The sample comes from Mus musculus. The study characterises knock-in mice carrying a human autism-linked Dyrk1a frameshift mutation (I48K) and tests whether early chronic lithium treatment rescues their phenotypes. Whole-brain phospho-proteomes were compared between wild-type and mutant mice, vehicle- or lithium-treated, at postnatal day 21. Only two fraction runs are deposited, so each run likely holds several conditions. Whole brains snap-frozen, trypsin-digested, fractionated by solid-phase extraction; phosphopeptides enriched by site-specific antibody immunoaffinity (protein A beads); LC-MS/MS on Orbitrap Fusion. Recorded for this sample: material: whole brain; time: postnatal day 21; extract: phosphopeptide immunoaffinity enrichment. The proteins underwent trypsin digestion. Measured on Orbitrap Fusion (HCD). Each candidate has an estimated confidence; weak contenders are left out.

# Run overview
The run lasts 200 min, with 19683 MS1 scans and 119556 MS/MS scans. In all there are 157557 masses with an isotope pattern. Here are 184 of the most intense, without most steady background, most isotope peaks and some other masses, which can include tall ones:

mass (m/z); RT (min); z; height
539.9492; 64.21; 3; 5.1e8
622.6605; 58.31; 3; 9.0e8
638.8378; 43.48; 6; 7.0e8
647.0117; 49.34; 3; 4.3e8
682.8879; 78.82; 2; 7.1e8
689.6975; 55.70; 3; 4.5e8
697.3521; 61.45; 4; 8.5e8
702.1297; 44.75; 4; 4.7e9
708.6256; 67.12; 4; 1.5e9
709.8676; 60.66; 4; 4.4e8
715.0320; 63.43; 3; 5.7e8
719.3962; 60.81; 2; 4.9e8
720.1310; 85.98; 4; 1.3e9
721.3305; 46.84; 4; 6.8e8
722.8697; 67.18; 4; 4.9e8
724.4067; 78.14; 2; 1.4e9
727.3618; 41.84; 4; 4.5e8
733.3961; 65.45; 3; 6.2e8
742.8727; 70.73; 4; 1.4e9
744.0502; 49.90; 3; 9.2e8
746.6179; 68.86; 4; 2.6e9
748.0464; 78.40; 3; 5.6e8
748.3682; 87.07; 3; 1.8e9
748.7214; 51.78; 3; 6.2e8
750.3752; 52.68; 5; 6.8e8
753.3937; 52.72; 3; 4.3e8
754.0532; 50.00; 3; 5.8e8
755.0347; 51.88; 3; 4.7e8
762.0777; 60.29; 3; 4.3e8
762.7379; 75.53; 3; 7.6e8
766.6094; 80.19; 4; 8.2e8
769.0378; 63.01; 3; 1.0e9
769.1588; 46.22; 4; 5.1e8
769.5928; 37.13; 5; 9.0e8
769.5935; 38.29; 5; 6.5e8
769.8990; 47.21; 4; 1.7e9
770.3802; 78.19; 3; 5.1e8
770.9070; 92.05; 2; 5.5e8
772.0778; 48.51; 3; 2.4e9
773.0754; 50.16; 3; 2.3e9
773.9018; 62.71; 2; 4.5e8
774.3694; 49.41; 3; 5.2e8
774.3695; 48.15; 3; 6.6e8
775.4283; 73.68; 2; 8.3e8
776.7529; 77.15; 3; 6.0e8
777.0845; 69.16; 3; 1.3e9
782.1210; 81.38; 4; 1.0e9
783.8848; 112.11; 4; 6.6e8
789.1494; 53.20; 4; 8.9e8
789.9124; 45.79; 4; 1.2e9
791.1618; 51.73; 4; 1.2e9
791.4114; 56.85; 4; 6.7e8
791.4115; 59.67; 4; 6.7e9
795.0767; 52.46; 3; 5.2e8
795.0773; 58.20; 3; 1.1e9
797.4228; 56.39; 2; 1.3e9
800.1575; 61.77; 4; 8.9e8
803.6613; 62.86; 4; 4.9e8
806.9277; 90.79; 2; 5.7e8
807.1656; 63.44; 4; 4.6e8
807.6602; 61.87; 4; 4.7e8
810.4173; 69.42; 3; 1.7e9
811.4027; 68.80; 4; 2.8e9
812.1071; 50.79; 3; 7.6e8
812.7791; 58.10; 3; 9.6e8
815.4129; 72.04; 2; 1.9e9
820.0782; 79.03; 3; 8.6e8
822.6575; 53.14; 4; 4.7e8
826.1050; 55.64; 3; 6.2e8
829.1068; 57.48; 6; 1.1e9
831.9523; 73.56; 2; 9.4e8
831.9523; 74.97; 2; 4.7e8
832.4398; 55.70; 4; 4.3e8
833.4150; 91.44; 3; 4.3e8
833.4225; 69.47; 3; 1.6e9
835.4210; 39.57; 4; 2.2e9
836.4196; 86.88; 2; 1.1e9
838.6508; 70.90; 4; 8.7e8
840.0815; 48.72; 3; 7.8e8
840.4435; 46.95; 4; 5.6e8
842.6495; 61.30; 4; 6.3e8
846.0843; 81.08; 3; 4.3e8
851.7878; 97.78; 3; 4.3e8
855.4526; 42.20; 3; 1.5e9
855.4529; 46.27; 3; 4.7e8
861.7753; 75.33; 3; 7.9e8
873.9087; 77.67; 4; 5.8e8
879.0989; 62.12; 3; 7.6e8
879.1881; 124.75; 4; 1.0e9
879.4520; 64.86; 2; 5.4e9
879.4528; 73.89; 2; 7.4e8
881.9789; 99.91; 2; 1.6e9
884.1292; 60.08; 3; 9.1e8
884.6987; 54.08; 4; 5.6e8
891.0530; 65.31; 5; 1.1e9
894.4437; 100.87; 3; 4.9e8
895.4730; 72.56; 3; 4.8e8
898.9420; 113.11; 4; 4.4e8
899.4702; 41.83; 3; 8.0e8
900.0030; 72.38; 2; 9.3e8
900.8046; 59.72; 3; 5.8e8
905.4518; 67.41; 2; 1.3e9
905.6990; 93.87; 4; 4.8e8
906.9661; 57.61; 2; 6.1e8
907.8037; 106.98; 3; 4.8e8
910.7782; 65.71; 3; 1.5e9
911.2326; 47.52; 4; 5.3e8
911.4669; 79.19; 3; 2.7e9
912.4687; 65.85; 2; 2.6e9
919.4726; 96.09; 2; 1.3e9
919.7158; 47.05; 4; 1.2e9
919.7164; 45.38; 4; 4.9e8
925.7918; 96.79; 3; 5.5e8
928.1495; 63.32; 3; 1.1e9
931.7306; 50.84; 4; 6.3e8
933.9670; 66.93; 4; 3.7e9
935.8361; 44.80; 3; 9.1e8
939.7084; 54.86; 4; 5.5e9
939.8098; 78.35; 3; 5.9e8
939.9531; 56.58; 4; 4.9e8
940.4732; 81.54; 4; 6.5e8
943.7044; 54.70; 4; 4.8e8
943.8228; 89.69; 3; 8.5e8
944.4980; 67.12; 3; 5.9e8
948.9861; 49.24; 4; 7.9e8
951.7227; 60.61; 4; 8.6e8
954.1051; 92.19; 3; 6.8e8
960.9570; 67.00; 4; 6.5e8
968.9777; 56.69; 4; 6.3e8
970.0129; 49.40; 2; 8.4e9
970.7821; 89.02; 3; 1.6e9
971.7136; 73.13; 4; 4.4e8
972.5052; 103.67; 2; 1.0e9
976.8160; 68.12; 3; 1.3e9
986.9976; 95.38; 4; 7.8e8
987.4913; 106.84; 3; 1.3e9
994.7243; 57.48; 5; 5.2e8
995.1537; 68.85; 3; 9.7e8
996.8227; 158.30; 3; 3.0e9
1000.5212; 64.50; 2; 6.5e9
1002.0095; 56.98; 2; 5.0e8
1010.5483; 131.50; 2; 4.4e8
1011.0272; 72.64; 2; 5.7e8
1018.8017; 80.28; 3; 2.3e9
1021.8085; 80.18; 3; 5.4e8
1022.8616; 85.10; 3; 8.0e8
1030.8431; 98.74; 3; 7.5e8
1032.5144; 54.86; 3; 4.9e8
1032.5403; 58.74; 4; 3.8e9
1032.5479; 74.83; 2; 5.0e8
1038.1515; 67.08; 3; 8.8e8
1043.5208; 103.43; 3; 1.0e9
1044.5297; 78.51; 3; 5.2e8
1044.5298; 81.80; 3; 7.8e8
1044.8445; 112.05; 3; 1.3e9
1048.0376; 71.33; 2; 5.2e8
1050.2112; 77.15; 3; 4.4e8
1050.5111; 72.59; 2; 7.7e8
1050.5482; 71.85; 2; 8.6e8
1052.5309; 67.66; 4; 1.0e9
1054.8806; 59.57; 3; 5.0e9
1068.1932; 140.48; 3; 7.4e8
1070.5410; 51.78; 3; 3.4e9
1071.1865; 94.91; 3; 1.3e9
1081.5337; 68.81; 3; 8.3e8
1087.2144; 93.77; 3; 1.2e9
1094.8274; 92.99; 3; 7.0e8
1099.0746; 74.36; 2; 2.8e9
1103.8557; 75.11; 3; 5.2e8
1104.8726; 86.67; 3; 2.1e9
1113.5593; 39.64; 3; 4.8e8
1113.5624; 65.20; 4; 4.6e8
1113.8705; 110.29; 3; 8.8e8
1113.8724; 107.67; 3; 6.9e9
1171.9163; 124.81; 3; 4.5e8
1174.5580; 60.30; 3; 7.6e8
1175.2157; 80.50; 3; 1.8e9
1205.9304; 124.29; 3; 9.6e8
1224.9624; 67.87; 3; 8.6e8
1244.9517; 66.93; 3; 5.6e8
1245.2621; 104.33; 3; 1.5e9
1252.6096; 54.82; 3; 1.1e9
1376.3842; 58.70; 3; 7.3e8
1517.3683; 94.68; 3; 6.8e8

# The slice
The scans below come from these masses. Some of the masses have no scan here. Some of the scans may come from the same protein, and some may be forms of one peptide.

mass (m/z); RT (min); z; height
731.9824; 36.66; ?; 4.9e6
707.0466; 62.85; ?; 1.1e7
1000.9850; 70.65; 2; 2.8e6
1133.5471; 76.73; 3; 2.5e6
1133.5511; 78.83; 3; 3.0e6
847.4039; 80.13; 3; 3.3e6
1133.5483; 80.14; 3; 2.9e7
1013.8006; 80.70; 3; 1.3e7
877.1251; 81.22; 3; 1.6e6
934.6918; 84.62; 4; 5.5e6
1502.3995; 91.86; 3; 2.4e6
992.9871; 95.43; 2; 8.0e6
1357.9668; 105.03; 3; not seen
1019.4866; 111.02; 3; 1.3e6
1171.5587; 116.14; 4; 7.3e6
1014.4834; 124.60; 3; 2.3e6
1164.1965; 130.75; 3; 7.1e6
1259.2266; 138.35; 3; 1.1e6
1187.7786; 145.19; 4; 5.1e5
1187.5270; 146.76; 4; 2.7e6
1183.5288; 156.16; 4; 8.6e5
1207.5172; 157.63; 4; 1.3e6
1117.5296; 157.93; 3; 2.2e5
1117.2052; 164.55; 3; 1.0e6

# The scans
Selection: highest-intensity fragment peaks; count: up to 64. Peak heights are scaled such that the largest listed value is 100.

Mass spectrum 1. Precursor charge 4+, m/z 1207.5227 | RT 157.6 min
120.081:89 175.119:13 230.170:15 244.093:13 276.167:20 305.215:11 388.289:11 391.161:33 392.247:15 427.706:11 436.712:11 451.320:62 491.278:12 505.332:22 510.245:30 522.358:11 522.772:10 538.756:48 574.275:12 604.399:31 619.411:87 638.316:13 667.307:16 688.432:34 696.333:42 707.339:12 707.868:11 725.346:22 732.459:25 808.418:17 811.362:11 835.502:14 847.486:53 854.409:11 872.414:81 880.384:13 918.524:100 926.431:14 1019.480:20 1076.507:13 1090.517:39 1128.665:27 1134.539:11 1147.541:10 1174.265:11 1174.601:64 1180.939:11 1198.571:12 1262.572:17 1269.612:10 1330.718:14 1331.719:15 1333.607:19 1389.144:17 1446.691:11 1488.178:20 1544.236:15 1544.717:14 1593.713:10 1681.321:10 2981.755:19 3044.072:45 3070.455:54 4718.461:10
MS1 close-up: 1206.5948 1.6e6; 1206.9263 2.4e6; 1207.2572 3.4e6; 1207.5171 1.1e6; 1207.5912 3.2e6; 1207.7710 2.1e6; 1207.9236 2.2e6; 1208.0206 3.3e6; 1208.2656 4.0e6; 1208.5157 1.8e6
Assignment: (tmtpro)-M(ox)ADSFFGADAILES(ph)PDDFSQHDQDK(tmtpro)S(ph)PLS(ph)DSGFETR - likely; or (tmtpro)-M(ox)ADSFFGADAILESPDDFS(ph)QHDQDK(tmtpro)S(ph)PLS(ph)DSGFETR - unlikely
Localization is not certain.
Source protein: 480-kDa ankyrinG (Ank3, W6PPR4)
Fragment ions (best match):
175.12: y1
276.17: y2
696.33: y6
811.36: y7
638.32: b3
725.35: b4
872.41: b5
1019.48: b6
1076.51: b7
1147.54: b8
1262.57: b9
1333.61: b10
1446.69: b11
880.38: y8-H3PO4
1090.52: y10-H3PO4
707.34: b4-H2O
808.42: b5-CH4SO
854.41: b5-H2O
1198.57: b9-CH4SO
1269.61: b10-CH4SO
244.09: internal GAD
391.16: internal FGAD
120.08: immonium F
305.22: tag ion

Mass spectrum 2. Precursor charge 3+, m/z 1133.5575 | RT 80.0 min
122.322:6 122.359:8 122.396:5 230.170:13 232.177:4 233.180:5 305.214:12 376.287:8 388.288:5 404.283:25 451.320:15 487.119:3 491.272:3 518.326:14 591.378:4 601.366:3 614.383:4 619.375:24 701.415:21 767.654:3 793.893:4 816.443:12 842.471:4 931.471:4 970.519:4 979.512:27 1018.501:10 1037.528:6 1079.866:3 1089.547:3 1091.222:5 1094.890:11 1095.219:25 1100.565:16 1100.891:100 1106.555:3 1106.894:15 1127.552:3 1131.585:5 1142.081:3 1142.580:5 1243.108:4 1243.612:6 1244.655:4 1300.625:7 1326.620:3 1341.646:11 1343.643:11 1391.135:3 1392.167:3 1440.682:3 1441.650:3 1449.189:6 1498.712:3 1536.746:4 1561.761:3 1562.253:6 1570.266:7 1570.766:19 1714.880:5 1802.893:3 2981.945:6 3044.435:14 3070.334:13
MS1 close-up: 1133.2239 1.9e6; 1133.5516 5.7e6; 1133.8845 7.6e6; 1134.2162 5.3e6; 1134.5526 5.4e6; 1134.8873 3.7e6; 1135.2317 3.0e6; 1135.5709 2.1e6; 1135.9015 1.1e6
Assignment: (tmtpro)-VNTPGS(ph)QEEDSRPSSAQLLSDDSYK(tmtpro) - probable
Source protein: 480-kDa ankyrinG (Ank3, W6PPR4)
Fragment ions:
451.32: y1
614.38: y2
701.42: y3
816.44: y4
931.47: y5
1018.50: y6
1131.59: y7
1714.88: y13
979.51: y15²⁺
404.28: b1
518.33: b2
619.38: b3
1341.65: y22-H3PO4²⁺
1392.17: y23-H3PO4²⁺
1449.19: y24-H3PO4²⁺
601.37: b3-H2O
842.47: b6-H3PO4
1343.64: b10-H3PO4
793.89: b12-H3PO4²⁺
1142.08: b19-H3PO4²⁺
1243.11: b21-H3PO4²⁺
1300.63: b22-H3PO4²⁺
376.29: a1
591.38: a3
1100.89: p-H3PO4³⁺
1127.55: p-H2O³⁺
305.21: tag ion
1142.58: b19-H3PO4²⁺ iso1
1243.61: b21-H3PO4²⁺ iso1

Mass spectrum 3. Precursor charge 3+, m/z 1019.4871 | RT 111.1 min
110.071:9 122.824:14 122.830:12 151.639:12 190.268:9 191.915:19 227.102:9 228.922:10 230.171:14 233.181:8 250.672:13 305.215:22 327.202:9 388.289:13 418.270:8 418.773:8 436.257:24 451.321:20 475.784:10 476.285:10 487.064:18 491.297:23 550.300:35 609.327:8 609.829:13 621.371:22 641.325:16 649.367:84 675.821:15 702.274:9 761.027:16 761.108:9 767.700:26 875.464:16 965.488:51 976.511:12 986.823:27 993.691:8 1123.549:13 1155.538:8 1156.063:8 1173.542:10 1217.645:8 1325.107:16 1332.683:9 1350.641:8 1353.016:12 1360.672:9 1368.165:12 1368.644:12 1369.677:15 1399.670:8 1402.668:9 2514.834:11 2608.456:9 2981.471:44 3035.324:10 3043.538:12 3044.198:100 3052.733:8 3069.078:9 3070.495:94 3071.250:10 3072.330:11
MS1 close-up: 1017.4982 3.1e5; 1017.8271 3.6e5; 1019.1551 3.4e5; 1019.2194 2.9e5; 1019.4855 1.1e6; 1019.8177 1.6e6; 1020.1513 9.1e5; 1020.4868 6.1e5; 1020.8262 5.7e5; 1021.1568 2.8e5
Assignment: (tmtpro)-MNVPETMNEVLDM(ox)S(ph)DDEVRK(tmtpro) - confident
Source protein: 480-kDa ankyrinG (Ank3, W6PPR4)
Fragment ions:
451.32: y1
418.27: y4²⁺
475.78: y5²⁺
436.26: b1
550.30: b2
649.37: b3
875.46: b5
976.51: b6
1350.64: b9
641.33: y8-H3PO4²⁺
621.37: a3
986.82: p-H3PO4³⁺
702.27: internal PETMNE
305.22: tag ion
418.77: y4²⁺ iso1
476.29: y5²⁺ iso1

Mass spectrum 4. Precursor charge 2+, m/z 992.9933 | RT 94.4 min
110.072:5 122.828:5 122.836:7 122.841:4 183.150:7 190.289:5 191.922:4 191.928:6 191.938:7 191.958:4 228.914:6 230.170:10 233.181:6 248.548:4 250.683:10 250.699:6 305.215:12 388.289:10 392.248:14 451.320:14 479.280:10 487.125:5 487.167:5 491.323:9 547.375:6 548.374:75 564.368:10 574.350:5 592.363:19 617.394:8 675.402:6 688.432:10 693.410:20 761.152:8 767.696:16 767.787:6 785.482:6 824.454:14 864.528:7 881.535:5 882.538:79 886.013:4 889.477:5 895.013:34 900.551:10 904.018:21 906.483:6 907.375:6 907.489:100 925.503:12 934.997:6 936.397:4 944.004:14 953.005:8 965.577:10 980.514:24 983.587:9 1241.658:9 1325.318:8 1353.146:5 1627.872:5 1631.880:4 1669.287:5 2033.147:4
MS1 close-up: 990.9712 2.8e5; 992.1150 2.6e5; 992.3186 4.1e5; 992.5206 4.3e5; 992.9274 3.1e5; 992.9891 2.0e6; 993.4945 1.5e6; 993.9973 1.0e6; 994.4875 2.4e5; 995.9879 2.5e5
Assignment: (tmtpro)-SSITMT(ph)PPAS(ph)PK(tmtpro) - confident
Source protein: 480-kDa ankyrinG (Ank3, W6PPR4)
Fragment ions:
451.32: y1
548.37: y2
980.51: y6
392.25: b1
479.28: b2
592.36: b3
693.41: b4
824.45: b5
617.39: y3-H3PO4
688.43: y4-H3PO4
785.48: y5-H3PO4
882.54: y6-H3PO4
574.35: b3-H2O
675.40: b4-H2O
907.49: b6-H3PO4
564.37: a3
944.00: p-H3PO4²⁺
305.22: tag ion

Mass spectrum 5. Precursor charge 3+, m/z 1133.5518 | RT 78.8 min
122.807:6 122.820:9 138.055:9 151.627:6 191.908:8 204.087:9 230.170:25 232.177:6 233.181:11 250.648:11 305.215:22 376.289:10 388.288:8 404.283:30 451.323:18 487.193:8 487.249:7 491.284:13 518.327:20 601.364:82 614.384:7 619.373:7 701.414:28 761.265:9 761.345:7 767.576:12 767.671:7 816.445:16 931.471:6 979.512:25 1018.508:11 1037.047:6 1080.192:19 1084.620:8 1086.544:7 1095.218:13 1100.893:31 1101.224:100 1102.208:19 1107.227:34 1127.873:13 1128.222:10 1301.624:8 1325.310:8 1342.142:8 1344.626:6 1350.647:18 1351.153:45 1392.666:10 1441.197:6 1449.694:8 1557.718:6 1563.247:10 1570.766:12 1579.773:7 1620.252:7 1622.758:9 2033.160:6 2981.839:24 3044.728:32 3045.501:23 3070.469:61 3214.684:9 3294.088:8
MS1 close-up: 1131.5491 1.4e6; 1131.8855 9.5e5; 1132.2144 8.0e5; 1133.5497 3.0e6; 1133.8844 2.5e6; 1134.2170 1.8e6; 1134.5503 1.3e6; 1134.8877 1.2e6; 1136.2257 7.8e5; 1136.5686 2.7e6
Same precursor as scan 2. A modification may sit on another residue here, which would move the fragments between the two sites. Shared peaks include scan 2's b2, y1, y2, y3, y4, y5, y6 and y15²⁺.
Assignment: (tmtpro)-VNT(ph)PGSQEEDSRPSSAQLLSDDSYK(tmtpro) - likely; or (tmtpro)-VNTPGS(ph)QEEDSRPSSAQLLSDDSYK(tmtpro) - unlikely
Localization is not certain.
Source protein: 480-kDa ankyrinG (Ank3, W6PPR4)
Fragment ions (best match):
451.32: y1
614.38: y2
701.41: y3
816.45: y4
931.47: y5
1018.51: y6
979.51: y15²⁺
1350.65: y22²⁺
404.28: b1
518.33: b2
1342.14: y22-NH3²⁺
601.36: b3-H3PO4
376.29: a1
1100.89: p-H3PO4³⁺
1127.87: p-NH3³⁺
305.22: tag ion
1101.22: p-H3PO4³⁺ iso1
1351.15: y22²⁺ iso1

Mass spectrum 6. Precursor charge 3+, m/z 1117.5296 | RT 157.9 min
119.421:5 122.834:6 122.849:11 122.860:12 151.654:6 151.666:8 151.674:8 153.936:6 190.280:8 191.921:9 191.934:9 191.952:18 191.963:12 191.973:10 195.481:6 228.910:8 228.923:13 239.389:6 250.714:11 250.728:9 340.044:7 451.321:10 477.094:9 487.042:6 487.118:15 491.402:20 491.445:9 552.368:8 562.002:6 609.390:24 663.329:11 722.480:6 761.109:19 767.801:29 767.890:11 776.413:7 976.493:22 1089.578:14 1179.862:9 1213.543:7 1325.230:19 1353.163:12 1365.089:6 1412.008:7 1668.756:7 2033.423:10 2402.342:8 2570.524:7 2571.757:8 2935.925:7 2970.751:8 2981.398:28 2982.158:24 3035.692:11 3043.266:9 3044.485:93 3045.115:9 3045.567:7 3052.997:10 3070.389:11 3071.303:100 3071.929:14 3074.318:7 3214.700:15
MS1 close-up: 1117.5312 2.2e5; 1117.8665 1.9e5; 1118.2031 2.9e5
Assignment: (tmtpro)-NEDLAELLN(deam)GMDEELDS(ph)PEELGTK(tmtpro) - likely; or (tmtpro)-NEDLAELLNGMDEELDS(ph)PEELGTK(tmtpro) as its M+1 isotope - unlikely
The extra dalton could be deamidation or an isotope peak.
Source protein: 480-kDa ankyrinG (Ank3, W6PPR4)
Fragment ions (best match):
451.32: y1
552.37: y2
609.39: y3
722.48: y4
663.33: b3
776.41: b4
976.49: b6
1089.58: b7
1353.16: y22-H3PO4²⁺

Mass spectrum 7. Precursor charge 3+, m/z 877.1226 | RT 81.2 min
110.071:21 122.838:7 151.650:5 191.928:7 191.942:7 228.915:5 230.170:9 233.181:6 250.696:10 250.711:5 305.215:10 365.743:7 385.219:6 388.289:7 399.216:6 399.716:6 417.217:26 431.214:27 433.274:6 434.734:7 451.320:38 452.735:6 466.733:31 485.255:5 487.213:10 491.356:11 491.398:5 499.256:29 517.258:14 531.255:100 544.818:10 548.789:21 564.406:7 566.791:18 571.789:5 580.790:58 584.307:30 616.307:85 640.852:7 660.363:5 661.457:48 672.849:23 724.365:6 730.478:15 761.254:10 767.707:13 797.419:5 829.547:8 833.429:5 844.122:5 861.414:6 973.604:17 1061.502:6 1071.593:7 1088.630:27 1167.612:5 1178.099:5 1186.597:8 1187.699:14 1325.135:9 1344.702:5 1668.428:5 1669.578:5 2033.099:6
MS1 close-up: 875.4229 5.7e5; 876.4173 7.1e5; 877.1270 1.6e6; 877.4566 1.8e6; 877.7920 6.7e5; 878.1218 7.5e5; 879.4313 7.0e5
Assignment: (tmtpro)-QM(ox)SGHAEVALVN(deam)GS(ph)VSPLK(tmtpro) - probable
Source protein: 480-kDa ankyrinG (Ank3, W6PPR4)
Fragment ions:
451.32: y1
564.41: y2
661.46: y3
1186.60: y8
433.27: b1
724.37: b4
861.41: b5
431.21: b5²⁺
466.73: b6²⁺
1061.50: b7
531.26: b7²⁺
580.79: b8²⁺
616.31: b9²⁺
1344.70: b10
672.85: b10²⁺
730.48: y4-H2O
365.74: y4-H2O²⁺
829.55: y5-H2O
973.60: y7-H3PO4
1088.63: y8-H3PO4
544.82: y8-H3PO4²⁺
1187.70: y9-H3PO4
660.36: b4-CH4SO
797.42: b5-CH4SO
571.79: b8-H2O²⁺
1167.61: b9-CH4SO
833.43: a5
110.07: immonium H
305.22: tag ion

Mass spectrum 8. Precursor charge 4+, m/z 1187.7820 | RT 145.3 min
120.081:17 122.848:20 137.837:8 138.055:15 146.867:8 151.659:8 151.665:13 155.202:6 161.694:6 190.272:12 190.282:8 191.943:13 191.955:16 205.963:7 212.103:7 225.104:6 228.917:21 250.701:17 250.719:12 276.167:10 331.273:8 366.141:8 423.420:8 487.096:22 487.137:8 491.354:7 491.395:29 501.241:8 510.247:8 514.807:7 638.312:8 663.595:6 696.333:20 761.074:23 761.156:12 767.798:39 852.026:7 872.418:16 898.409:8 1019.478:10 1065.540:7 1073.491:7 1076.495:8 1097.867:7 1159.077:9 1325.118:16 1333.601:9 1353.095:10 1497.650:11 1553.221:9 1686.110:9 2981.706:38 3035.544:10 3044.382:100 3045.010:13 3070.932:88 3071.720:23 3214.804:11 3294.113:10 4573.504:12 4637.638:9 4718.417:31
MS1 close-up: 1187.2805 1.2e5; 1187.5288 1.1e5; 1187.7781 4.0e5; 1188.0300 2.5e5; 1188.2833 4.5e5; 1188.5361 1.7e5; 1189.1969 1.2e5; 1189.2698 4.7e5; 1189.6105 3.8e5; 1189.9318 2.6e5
Assignment: (tmtpro)-M(ox)ADSFFGADAILES(ph)PDDFSQHDQDK(tmtpro)S(ph)PLSDSGFETR as its M+1 isotope - unlikely; or (tmtpro)-M(ox)ADSFFGADAILES(ph)PDDFSQHDQDK(tmtpro)SPLS(ph)DSGFETR as its M+1 isotope - unlikely; or (tmtpro)-M(ox)ADSFFGADAILESPDDFSQHDQDK(tmtpro)S(ph)PLS(ph)DSGFETR as its M+1 isotope - unlikely; or (tmtpro)-M(ox)ADSFFGADAILESPDDFS(ph)QHDQDK(tmtpro)S(ph)PLSDSGFETR as its M+1 isotope - unlikely
Localization is not certain.
Source protein: 480-kDa ankyrinG (Ank3, W6PPR4), if the peptide is right
Fragment ions (best match):
276.17: y2
696.33: y6
638.31: b3
872.42: b5
1019.48: b6
1076.50: b7
1333.60: b10
120.08: immonium F

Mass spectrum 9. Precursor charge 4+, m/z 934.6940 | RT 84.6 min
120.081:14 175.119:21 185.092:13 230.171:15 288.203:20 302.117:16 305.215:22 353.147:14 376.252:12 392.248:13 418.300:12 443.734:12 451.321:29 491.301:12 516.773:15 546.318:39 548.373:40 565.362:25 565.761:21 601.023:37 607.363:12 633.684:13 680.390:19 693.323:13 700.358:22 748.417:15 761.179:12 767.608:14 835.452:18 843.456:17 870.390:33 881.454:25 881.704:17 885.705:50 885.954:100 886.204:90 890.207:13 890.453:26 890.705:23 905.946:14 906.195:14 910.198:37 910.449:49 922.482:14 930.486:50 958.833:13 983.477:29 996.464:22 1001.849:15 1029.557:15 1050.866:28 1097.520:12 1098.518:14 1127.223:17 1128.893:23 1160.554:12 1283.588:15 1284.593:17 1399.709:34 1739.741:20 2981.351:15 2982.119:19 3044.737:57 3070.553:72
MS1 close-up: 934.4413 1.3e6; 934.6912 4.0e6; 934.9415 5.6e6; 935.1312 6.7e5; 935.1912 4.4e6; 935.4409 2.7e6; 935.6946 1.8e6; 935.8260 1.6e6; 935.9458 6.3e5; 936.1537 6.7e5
Assignment: (tmtpro)-SPK(tmtpro)S(ph)DK(tmtpro)GHS(ph)PEDDWTEFSSEEIR - likely; or (tmtpro)-S(ph)PK(tmtpro)SDK(tmtpro)GHS(ph)PEDDWTEFSSEEIR - unlikely; or (tmtpro)-S(ph)PK(tmtpro)S(ph)DK(tmtpro)GHSPEDDWTEFSSEEIR - unlikely
Localization is not certain.
Source protein: 480-kDa ankyrinG (Ank3, W6PPR4)
Fragment ions (best match):
175.12: y1
288.20: y2
996.46: y8
1097.52: y9
1283.59: y10
1739.74: y14
392.25: b1
1160.55: b12-H2O²⁺
910.20: p-H3PO4⁴⁺
120.08: immonium F
305.22: tag ion
910.45: p-H3PO4⁴⁺ iso1
1098.52: y9 iso1
1284.59: y10 iso1

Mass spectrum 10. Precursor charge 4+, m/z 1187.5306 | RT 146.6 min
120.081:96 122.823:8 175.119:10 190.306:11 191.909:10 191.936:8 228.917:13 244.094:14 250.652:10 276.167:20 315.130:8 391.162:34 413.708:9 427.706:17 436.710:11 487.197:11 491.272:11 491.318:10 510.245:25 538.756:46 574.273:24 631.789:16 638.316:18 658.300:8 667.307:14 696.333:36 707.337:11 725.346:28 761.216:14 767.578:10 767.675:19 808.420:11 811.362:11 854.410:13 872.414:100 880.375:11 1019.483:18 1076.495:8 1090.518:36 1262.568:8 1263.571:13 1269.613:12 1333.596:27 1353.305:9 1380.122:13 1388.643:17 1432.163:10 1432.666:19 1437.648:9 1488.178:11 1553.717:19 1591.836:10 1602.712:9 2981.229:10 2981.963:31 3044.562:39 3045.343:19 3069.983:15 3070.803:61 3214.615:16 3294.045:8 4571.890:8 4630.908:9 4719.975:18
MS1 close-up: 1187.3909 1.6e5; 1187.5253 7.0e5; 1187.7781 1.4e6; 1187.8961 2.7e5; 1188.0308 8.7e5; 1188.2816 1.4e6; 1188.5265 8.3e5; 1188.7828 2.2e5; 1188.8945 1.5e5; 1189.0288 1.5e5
Assignment: (tmtpro)-M(ox)ADSFFGADAILESPDDFSQHDQDK(tmtpro)S(ph)PLS(ph)DSGFETR - likely; or (tmtpro)-M(ox)ADSFFGADAILES(ph)PDDFSQHDQDK(tmtpro)SPLS(ph)DSGFETR - unlikely; or (tmtpro)-M(ox)ADSFFGADAILESPDDFS(ph)QHDQDK(tmtpro)SPLS(ph)DSGFETR - unlikely
Localization is not certain.
Source protein: 480-kDa ankyrinG (Ank3, W6PPR4)
Fragment ions (best match):
175.12: y1
276.17: y2
696.33: y6
811.36: y7
638.32: b3
725.35: b4
872.41: b5
1019.48: b6
1076.50: b7
1262.57: b9
1333.60: b10
880.38: y8-H3PO4
1090.52: y10-H3PO4
707.34: b4-H2O
808.42: b5-CH4SO
854.41: b5-H2O
1269.61: b10-CH4SO
244.09: internal GAD
315.13: internal GADA
391.16: internal FGAD
120.08: immonium F
1263.57: b9 iso1

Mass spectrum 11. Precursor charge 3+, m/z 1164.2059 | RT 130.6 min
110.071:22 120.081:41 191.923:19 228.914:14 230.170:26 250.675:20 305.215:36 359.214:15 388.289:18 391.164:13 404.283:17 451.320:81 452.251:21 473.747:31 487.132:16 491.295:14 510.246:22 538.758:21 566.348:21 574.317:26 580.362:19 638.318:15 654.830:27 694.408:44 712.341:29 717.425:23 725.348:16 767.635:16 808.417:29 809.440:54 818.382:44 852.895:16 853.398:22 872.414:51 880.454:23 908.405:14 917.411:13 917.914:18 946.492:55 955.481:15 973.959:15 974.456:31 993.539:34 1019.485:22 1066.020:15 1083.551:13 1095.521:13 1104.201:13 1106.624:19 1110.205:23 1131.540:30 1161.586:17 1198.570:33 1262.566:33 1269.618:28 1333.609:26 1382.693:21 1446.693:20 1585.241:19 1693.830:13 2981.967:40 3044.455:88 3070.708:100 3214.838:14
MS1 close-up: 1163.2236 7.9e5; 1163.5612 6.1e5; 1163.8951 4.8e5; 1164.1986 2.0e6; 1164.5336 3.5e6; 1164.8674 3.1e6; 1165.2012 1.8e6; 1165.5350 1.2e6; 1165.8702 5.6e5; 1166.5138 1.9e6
Assignment: (tmtpro)-M(ox)ADSFFGADAILES(ph)PDDFSQHDQDK(tmtpro) - probable
Source protein: 480-kDa ankyrinG (Ank3, W6PPR4)
Fragment ions:
451.32: y1
566.35: y2
694.41: y3
809.44: y4
946.49: y5
473.75: y5²⁺
1161.59: y7
654.83: y8²⁺
712.34: y9²⁺
818.38: y11²⁺
452.25: b1
638.32: b3
725.35: b4
872.41: b5
1019.49: b6
1262.57: b9
1333.61: b10
1446.69: b11
852.90: y12-H3PO4²⁺
917.41: y13-H3PO4²⁺
973.96: y14-H3PO4²⁺
1066.02: y16-H3PO4²⁺
574.32: b3-CH4SO
808.42: b5-CH4SO
955.48: b6-CH4SO
1083.55: b8-CH4SO
1198.57: b9-CH4SO
1269.62: b10-CH4SO
1382.69: b11-CH4SO
1131.54: p-H3PO4³⁺
391.16: internal FGAD
110.07: immonium H
120.08: immonium F
305.22: tag ion
853.40: y12-H3PO4²⁺ iso1
917.91: y13-H3PO4²⁺ iso1
974.46: y14-H3PO4²⁺ iso1

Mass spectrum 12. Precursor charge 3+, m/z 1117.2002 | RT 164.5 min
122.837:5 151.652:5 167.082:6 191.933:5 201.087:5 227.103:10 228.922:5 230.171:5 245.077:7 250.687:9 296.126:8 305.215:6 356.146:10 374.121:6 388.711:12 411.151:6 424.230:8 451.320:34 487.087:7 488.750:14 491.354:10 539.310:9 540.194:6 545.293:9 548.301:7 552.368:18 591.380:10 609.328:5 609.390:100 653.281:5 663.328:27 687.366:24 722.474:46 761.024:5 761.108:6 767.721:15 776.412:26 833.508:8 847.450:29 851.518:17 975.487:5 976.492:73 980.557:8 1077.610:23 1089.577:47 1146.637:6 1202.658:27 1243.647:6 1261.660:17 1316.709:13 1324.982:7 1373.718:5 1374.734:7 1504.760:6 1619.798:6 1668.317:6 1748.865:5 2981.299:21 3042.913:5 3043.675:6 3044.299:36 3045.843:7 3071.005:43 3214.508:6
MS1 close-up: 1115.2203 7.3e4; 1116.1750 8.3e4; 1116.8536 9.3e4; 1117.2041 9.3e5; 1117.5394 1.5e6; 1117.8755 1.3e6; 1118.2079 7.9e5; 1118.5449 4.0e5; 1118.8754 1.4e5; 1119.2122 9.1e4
Assignment: (tmtpro)-NEDLAELLNGMDEELDS(ph)PEELGTK(tmtpro) - confident
Source protein: 480-kDa ankyrinG (Ank3, W6PPR4)
Fragment ions:
451.32: y1
552.37: y2
609.39: y3
722.47: y4
851.52: y5
980.56: y6
1077.61: y7
539.31: y7²⁺
548.30: b2
663.33: b3
776.41: b4
847.45: b5
976.49: b6
1089.58: b7
1202.66: b8
1316.71: b9
1373.72: b10
1504.76: b11
1619.80: b12
591.38: y3-H2O
833.51: y5-H2O
1146.64: y8-H3PO4
1261.66: y9-H3PO4
1374.73: y10-H3PO4
201.09: internal AE
227.10: internal PE
245.08: internal ED
356.15: internal PEE
374.12: internal DEE
305.22: tag ion

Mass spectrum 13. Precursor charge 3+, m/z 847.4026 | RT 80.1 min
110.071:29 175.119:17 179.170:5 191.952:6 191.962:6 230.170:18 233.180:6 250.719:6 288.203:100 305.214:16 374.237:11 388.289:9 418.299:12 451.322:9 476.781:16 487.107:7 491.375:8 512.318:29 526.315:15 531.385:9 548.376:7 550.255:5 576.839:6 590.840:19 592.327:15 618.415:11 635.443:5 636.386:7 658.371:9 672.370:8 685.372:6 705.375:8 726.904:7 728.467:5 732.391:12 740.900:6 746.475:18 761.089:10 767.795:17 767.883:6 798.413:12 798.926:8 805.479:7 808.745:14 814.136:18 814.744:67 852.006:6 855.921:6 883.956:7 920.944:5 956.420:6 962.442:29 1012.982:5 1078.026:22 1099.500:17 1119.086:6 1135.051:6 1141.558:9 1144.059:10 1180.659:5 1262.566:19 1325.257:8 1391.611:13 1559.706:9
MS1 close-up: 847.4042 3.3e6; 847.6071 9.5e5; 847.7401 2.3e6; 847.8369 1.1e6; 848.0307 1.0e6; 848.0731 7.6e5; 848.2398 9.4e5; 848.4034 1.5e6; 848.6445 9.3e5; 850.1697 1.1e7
Assignment: (tmtpro)-LLSQHS(ph)VEYHDDELSDLR - confident
Source protein: 480-kDa ankyrinG (Ank3, W6PPR4)
Fragment ions:
175.12: y1
288.20: y2
732.39: y6
962.44: y8
1099.50: y9
550.26: y9²⁺
1262.57: y10
1391.61: y11
418.30: b1
531.39: b2
618.42: b3
746.48: b4
1559.71: y13-H3PO4
956.42: y16-H3PO4²⁺
728.47: b4-H2O
476.78: b6-H3PO4²⁺
526.32: b7-H3PO4²⁺
1180.66: b8-H3PO4
590.84: b8-H3PO4²⁺
672.37: b9-H3PO4²⁺
740.90: b10-H3PO4²⁺
798.41: b11-H3PO4²⁺
855.92: b12-H3PO4²⁺
1078.03: b16-H3PO4²⁺
814.74: p-H3PO4³⁺
110.07: immonium H
305.21: tag ion

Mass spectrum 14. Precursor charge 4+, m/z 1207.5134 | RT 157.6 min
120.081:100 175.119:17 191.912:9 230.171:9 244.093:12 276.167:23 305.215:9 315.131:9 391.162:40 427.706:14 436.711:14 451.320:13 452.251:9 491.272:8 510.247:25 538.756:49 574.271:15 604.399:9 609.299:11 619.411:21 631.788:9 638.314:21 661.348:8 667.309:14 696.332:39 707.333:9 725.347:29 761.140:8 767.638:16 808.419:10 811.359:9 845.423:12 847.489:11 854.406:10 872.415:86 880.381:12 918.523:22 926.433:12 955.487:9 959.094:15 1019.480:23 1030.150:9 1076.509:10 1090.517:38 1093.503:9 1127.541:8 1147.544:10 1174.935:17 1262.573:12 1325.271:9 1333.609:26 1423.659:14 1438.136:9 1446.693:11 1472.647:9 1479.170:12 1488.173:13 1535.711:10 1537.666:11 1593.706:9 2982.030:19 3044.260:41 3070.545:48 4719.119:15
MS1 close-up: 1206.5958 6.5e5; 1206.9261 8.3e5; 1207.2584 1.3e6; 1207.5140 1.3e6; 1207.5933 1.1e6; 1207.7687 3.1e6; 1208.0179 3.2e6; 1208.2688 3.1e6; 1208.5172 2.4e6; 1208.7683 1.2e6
Against scan 11, this peptide measures about 1336.43 Da heavier. Shared peaks include scan 11's b1, b3, b4, b5, b6, b9, b10 and b11.
Assignment: (tmtpro)-M(ox)ADSFFGADAILES(ph)PDDFSQHDQDK(tmtpro)S(ph)PLS(ph)DSGFETR - likely; or (tmtpro)-M(ox)ADSFFGADAILESPDDFS(ph)QHDQDK(tmtpro)S(ph)PLS(ph)DSGFETR - unlikely
Localization is not certain.
Source protein: 480-kDa ankyrinG (Ank3, W6PPR4)
Fragment ions (best match):
175.12: y1
276.17: y2
609.30: y5
696.33: y6
811.36: y7
452.25: b1
638.31: b3
725.35: b4
872.42: b5
1019.48: b6
1076.51: b7
1147.54: b8
1262.57: b9
1333.61: b10
1446.69: b11
880.38: y8-H3PO4
1090.52: y10-H3PO4
661.35: b4-CH4SO
707.33: b4-H2O
808.42: b5-CH4SO
854.41: b5-H2O
955.49: b6-CH4SO
244.09: internal DQ
315.13: internal GADA
391.16: internal FGAD
120.08: immonium F
305.22: tag ion

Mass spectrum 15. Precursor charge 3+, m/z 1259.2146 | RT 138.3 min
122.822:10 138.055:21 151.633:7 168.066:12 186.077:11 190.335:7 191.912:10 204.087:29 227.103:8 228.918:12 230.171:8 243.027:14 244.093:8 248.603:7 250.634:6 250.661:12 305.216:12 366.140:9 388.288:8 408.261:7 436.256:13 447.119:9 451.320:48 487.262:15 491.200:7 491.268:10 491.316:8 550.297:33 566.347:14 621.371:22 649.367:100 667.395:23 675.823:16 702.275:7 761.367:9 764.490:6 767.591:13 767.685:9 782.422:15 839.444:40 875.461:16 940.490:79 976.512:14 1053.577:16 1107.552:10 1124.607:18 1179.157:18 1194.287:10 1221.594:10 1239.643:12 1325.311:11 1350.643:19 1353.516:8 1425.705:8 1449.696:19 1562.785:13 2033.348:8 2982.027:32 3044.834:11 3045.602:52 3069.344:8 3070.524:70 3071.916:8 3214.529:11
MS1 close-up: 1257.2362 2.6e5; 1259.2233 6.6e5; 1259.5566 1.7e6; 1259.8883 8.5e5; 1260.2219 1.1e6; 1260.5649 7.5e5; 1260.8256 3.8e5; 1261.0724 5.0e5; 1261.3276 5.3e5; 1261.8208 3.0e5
Assignment: (tmtpro)-MNVPETMNEVLDM(ox)S(ph)DDEGEDAITGDTDK(tmtpro) - confident
Source protein: a variant or close relative of 480-kDa ankyrinG (Ank3, W6PPR4)
Fragment ions:
451.32: y1
566.35: y2
667.40: y3
782.42: y4
839.44: y5
940.49: y6
1053.58: y7
1124.61: y8
1239.64: y9
1425.71: y11
436.26: b1
550.30: b2
649.37: b3
875.46: b5
976.51: b6
1107.55: b7
1221.59: b8
1350.64: b9
1449.70: b10
1562.79: b11
408.26: a1
621.37: a3
227.10: internal PE
244.09: internal NE
702.28: internal PETMNE
305.22: tag ion

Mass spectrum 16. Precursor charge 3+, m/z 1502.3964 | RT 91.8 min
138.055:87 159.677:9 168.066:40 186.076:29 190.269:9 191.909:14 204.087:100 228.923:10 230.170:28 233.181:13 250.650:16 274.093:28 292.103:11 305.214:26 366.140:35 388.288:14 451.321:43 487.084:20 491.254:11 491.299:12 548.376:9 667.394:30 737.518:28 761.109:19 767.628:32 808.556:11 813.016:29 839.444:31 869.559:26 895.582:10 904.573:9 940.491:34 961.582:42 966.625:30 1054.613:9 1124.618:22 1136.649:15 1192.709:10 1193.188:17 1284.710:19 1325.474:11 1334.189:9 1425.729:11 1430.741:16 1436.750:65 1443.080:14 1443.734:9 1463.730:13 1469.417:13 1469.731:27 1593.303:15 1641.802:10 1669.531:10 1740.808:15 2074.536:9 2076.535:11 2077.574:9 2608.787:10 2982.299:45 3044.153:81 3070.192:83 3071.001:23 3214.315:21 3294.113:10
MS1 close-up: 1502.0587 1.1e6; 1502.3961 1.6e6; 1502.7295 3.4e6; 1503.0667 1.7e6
Assignment: (tmtpro)-K(tmtpro)ASAPEK(tmtpro)LS(ph)DGEYIS(ph)DGEEGEDAITGDTDK(tmtpro) as its M+1 isotope - likely; or (tmtpro)-K(tmtpro)ASAPEK(tmtpro)LS(ph)DGEY(ph)ISDGEEGEDAITGDTDK(tmtpro) as its M+1 isotope - unlikely
Localization is not certain.
Source protein: 480-kDa ankyrinG (Ank3, W6PPR4)
Fragment ions (best match):
451.32: y1
667.39: y3
839.44: y5
940.49: y6
1124.62: y8
1740.81: y14
737.52: b1
808.56: b2
895.58: b3
966.63: b4
1192.71: b6
813.02: b7²⁺
869.56: b8²⁺
961.58: b10-H3PO4²⁺
1054.61: b12-H3PO4²⁺
1641.80: b22-H3PO4²⁺
1469.42: p-H3PO4³⁺
305.21: tag ion

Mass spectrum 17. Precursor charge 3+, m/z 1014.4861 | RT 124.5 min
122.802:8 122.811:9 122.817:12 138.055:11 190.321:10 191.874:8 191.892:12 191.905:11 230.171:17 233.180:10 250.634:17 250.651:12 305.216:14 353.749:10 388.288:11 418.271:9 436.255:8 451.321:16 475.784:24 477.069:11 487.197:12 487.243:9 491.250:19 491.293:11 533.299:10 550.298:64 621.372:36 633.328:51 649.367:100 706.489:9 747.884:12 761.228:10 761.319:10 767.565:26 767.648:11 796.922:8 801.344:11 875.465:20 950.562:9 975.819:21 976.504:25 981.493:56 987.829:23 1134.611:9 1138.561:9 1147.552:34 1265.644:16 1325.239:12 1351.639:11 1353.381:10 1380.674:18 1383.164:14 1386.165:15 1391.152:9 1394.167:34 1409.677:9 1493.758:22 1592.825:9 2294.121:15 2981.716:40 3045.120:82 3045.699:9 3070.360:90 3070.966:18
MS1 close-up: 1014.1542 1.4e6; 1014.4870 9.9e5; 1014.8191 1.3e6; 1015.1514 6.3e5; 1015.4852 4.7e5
Assignment: (tmtpro)-MNVPETMNEVLDMS(ph)DDEVRK(tmtpro) as its M+1 isotope - probable; or (tmtpro)-MNVPETMN(deam)EVLDMS(ph)DDEVRK(tmtpro) - unlikely
The extra dalton could be deamidation or an isotope peak.
Source protein: 480-kDa ankyrinG (Ank3, W6PPR4)
Fragment ions (best match):
451.32: y1
706.49: y3
353.75: y3²⁺
418.27: y4²⁺
950.56: y5
475.78: y5²⁺
533.30: y6²⁺
436.26: b1
550.30: b2
649.37: b3
875.47: b5
976.50: b6
1134.61: y7-H3PO4
1265.64: y8-H3PO4
633.33: y8-H3PO4²⁺
1380.67: y9-H3PO4
1493.76: y10-H3PO4
1592.83: y11-H3PO4
796.92: y11-H3PO4²⁺
1147.55: y17-H3PO4²⁺
621.37: a3
981.49: p-H3PO4³⁺
305.22: tag ion

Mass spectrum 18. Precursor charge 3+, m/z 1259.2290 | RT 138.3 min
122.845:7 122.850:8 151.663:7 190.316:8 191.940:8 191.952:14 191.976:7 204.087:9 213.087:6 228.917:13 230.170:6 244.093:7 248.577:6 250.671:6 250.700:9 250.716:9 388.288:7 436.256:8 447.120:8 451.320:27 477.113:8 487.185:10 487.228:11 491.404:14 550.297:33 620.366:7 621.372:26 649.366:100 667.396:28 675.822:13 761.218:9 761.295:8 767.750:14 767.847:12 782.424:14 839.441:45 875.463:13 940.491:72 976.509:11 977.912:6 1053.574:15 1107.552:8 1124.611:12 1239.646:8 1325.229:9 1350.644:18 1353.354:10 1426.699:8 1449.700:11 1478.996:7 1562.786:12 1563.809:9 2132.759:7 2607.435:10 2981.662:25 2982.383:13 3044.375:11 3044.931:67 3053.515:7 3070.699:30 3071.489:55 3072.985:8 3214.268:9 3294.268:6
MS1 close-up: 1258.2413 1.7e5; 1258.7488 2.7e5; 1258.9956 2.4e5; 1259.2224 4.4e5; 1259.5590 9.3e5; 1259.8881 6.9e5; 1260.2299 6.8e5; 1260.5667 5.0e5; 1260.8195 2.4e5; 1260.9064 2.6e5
Same precursor as scan 15 and at about the same time. Shared peaks include scan 15's y1, y3, y4, y5, y6, y7, y8 and y9.
Assignment: (tmtpro)-MNVPETMNEVLDM(ox)S(ph)DDEGEDAITGDTDK(tmtpro) - confident
Source protein: a variant or close relative of 480-kDa ankyrinG (Ank3, W6PPR4)
Fragment ions:
451.32: y1
667.40: y3
782.42: y4
839.44: y5
940.49: y6
1053.57: y7
1124.61: y8
1239.65: y9
436.26: b1
550.30: b2
649.37: b3
875.46: b5
976.51: b6
1107.55: b7
1350.64: b9
1449.70: b10
1562.79: b11
621.37: a3
244.09: internal NE

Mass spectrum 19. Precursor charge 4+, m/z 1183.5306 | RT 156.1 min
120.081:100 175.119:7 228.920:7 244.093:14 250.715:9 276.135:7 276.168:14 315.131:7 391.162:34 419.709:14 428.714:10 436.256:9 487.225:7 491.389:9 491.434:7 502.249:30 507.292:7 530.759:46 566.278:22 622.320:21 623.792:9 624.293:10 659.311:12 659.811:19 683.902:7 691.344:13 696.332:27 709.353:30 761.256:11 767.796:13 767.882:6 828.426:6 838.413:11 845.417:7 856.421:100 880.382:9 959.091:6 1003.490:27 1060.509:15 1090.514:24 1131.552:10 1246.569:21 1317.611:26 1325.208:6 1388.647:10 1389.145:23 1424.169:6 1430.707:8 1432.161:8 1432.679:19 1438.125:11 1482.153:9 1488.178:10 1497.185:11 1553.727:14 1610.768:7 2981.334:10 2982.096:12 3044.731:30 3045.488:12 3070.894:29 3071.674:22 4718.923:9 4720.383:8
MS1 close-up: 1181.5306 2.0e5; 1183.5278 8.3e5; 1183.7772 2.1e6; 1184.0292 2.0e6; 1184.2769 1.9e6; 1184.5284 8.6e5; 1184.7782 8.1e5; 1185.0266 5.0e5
Assignment: (tmtpro)-MADSFFGADAILESPDDFSQHDQDK(tmtpro)S(ph)PLS(ph)DSGFETR - probable
Source protein: 480-kDa ankyrinG (Ank3, W6PPR4)
Fragment ions:
175.12: y1
276.17: y2
696.33: y6
436.26: b1
507.29: b2
622.32: b3
709.35: b4
856.42: b5
1003.49: b6
1060.51: b7
1131.55: b8
1246.57: b9
1317.61: b10
1430.71: b11
880.38: y8-H3PO4
1090.51: y10-H3PO4
845.42: y12-H3PO4²⁺
691.34: b4-H2O
838.41: b5-H2O
828.43: a5
244.09: internal DQ
276.14: internal FGA
315.13: internal GADA
391.16: internal FGAD
120.08: immonium F

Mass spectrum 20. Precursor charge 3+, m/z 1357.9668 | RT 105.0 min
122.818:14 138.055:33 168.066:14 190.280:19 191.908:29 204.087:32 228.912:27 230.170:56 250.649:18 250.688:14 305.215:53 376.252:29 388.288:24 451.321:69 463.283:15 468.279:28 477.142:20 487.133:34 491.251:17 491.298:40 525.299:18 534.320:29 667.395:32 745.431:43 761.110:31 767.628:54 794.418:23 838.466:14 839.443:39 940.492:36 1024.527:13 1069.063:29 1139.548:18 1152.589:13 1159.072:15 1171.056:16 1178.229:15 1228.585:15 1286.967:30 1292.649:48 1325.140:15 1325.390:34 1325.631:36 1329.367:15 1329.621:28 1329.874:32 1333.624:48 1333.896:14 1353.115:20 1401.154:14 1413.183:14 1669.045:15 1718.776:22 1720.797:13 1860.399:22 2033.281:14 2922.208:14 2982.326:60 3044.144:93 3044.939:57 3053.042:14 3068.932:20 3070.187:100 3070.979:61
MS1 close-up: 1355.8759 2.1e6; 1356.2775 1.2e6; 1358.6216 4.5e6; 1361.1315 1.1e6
Assignment: (tmtpro)-ASAPEK(tmtpro)LS(ph)DGEYIS(ph)DGEEGEDAITGDTDK(tmtpro) - possible; or (tmtpro)-ASAPEK(tmtpro)LS(ph)DGEY(ph)ISDGEEGEDAITGDTDK(tmtpro) - unlikely
Localization is not certain.
Source protein: 480-kDa ankyrinG (Ank3, W6PPR4)
Fragment ions (best match):
451.32: y1
667.40: y3
839.44: y5
940.49: y6
376.25: b1
463.28: b2
534.32: b3
794.42: b9²⁺
1720.80: y26-H3PO4²⁺
745.43: b9-H3PO4²⁺
838.47: b11-H3PO4²⁺
305.22: tag ion

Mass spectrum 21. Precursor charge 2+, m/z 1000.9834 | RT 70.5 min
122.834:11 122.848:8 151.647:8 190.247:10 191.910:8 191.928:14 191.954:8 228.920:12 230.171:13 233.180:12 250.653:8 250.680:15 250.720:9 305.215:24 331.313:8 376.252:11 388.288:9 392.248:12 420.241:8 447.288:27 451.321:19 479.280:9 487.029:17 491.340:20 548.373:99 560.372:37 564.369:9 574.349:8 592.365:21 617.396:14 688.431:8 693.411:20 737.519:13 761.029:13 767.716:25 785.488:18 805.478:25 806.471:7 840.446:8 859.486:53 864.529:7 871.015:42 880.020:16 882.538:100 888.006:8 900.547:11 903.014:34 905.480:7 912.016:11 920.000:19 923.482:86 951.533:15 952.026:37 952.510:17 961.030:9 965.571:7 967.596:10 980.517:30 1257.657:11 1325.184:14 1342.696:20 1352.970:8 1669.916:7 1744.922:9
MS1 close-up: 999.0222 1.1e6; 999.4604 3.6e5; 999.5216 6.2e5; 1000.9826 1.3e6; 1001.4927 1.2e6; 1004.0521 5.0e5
Compared with scan 4, the neutral mass is about 15.98 Da heavier. Recurring here: that scan's b1, b2, b3, b4, y1, y2 and y6. Shifted by that mass: scan 4's b5 to 840.45.
Assignment: (tmtpro)-SSITM(ox)T(ph)PPAS(ph)PK(tmtpro) - confident
Source protein: 480-kDa ankyrinG (Ank3, W6PPR4)
Fragment ions:
451.32: y1
548.37: y2
980.52: y6
392.25: b1
479.28: b2
592.37: b3
693.41: b4
840.45: b5
617.40: y3-H3PO4
688.43: y4-H3PO4
785.49: y5-H3PO4
882.54: y6-H3PO4
574.35: b3-H2O
923.48: b6-H3PO4
564.37: a3
305.22: tag ion

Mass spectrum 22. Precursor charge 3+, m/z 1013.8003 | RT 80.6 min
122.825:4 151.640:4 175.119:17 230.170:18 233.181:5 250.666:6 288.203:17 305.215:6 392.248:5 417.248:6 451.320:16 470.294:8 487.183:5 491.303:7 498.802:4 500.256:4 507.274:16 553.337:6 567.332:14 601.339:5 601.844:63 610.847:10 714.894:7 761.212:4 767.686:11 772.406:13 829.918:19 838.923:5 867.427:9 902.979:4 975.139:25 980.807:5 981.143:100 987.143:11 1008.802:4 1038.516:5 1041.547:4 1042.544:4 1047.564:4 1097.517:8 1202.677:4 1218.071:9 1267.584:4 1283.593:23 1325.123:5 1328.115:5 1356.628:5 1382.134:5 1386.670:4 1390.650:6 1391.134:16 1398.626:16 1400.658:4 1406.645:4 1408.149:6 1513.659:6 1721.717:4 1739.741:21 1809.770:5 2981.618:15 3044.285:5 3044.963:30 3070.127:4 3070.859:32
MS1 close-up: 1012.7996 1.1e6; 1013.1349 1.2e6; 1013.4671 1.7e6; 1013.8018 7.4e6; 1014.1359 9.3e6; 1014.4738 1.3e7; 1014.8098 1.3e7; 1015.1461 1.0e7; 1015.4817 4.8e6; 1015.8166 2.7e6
Assignment: (tmtpro)-SDK(tmtpro)GHS(ph)PEDDWTEFSSEEIR - confident
Source protein: 480-kDa ankyrinG (Ank3, W6PPR4)
Fragment ions:
175.12: y1
288.20: y2
417.25: y3
867.43: y7
1097.52: y9
1283.59: y10
1398.63: y11
1513.66: y12
1739.74: y14
392.25: b1
507.27: b2
470.29: b3²⁺
498.80: b4²⁺
567.33: b5²⁺
1721.72: y14-H2O
1218.07: y18-H3PO4²⁺
1202.68: b6-H3PO4
601.84: b6-H3PO4²⁺
714.89: b8-H3PO4²⁺
772.41: b9-H3PO4²⁺
829.92: b10-H3PO4²⁺
981.14: p-H3PO4³⁺
305.22: tag ion

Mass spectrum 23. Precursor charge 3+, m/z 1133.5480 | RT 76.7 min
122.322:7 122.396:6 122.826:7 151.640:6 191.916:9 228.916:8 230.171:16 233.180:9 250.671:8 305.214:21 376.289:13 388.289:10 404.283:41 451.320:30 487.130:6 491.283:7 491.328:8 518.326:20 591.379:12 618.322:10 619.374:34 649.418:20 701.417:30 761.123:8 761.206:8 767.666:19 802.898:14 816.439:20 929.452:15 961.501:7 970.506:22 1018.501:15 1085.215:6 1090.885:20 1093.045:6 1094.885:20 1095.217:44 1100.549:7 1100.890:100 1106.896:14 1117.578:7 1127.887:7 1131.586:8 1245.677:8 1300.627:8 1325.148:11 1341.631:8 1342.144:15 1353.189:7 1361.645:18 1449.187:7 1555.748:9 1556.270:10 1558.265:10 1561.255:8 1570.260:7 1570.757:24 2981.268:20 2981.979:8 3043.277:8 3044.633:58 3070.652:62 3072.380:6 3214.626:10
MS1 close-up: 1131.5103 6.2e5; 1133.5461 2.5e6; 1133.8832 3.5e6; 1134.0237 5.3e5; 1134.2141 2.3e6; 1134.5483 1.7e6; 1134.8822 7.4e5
The same precursor as scan 2, but 3 min earlier. A modification may sit on another residue here, which would move the fragments between the two sites. The peaks in common include scan 2's b1, b2, b3, y1, y3, y4, y6 and y7.
Assignment: (tmtpro)-VNTPGSQEEDSRPSS(ph)AQLLSDDSYK(tmtpro) - likely; or (tmtpro)-VNTPGSQEEDSRPS(ph)SAQLLSDDSYK(tmtpro) - unlikely
Localization is not certain.
Source protein: 480-kDa ankyrinG (Ank3, W6PPR4)
Fragment ions (best match):
451.32: y1
701.42: y3
816.44: y4
1018.50: y6
1131.59: y7
404.28: b1
518.33: b2
619.37: b3
1117.58: b8
1361.65: b10
802.90: b12²⁺
970.51: y15-H3PO4²⁺
1449.19: y24-H3PO4²⁺
1100.55: b8-NH3
929.45: b15-H3PO4²⁺
1300.63: b22-H3PO4²⁺
376.29: a1
591.38: a3
1100.89: p-H3PO4³⁺
305.21: tag ion

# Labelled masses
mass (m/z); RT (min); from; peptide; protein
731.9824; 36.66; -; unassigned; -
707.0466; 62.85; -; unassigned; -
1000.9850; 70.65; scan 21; (tmtpro)-SSITM(ox)T(ph)PPAS(ph)PK(tmtpro); Ank3
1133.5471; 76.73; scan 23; (tmtpro)-VNTPGSQEEDSRPSS(ph)AQLLSDDSYK(tmtpro) (site uncertain); Ank3
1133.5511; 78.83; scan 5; (tmtpro)-VNT(ph)PGSQEEDSRPSSAQLLSDDSYK(tmtpro) (site uncertain); Ank3
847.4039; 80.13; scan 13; (tmtpro)-LLSQHS(ph)VEYHDDELSDLR; Ank3
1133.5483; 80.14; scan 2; (tmtpro)-VNTPGS(ph)QEEDSRPSSAQLLSDDSYK(tmtpro); Ank3
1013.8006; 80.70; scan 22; (tmtpro)-SDK(tmtpro)GHS(ph)PEDDWTEFSSEEIR; Ank3
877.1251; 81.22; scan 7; (tmtpro)-QM(ox)SGHAEVALVN(deam)GS(ph)VSPLK(tmtpro); Ank3
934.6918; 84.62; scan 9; (tmtpro)-SPK(tmtpro)S(ph)DK(tmtpro)GHS(ph)PEDDWTEFSSEEIR (site uncertain); Ank3
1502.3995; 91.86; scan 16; (tmtpro)-K(tmtpro)ASAPEK(tmtpro)LS(ph)DGEYIS(ph)DGEEGEDAITGDTDK(tmtpro) as its M+1 isotope (site uncertain); Ank3
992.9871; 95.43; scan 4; (tmtpro)-SSITMT(ph)PPAS(ph)PK(tmtpro); Ank3
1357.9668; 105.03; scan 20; (tmtpro)-ASAPEK(tmtpro)LS(ph)DGEYIS(ph)DGEEGEDAITGDTDK(tmtpro) (site uncertain); Ank3
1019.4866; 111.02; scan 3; (tmtpro)-MNVPETMNEVLDM(ox)S(ph)DDEVRK(tmtpro); Ank3
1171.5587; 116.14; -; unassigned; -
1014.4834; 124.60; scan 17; (tmtpro)-MNVPETMNEVLDMS(ph)DDEVRK(tmtpro) as its M+1 isotope; Ank3
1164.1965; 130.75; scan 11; (tmtpro)-M(ox)ADSFFGADAILES(ph)PDDFSQHDQDK(tmtpro); Ank3
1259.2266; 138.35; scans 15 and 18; (tmtpro)-MNVPETMNEVLDM(ox)S(ph)DDEGEDAITGDTDK(tmtpro); a variant or close relative of Ank3
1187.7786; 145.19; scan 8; (tmtpro)-M(ox)ADSFFGADAILES(ph)PDDFSQHDQDK(tmtpro)S(ph)PLSDSGFETR as its M+1 isotope (only a guess); Ank3, if the peptide is right
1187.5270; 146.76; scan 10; (tmtpro)-M(ox)ADSFFGADAILESPDDFSQHDQDK(tmtpro)S(ph)PLS(ph)DSGFETR (site uncertain); Ank3
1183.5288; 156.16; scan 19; (tmtpro)-MADSFFGADAILESPDDFSQHDQDK(tmtpro)S(ph)PLS(ph)DSGFETR; Ank3
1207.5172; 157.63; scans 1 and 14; (tmtpro)-M(ox)ADSFFGADAILES(ph)PDDFSQHDQDK(tmtpro)S(ph)PLS(ph)DSGFETR (site uncertain); Ank3
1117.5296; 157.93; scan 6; (tmtpro)-NEDLAELLN(deam)GMDEELDS(ph)PEELGTK(tmtpro) (uncertain); Ank3
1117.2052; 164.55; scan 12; (tmtpro)-NEDLAELLNGMDEELDS(ph)PEELGTK(tmtpro); Ank3

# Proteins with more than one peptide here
- Scans 1, 2, 3, 4, 5, 6, 7, 9, 10, 11, 12, 13, 14, 15, 16, 17, 18, 19, 20, 21, 22 and 23: 13 peptides of 480-kDa ankyrinG (Ank3, W6PPR4) or of its close relatives. Scan 8 may belong here too.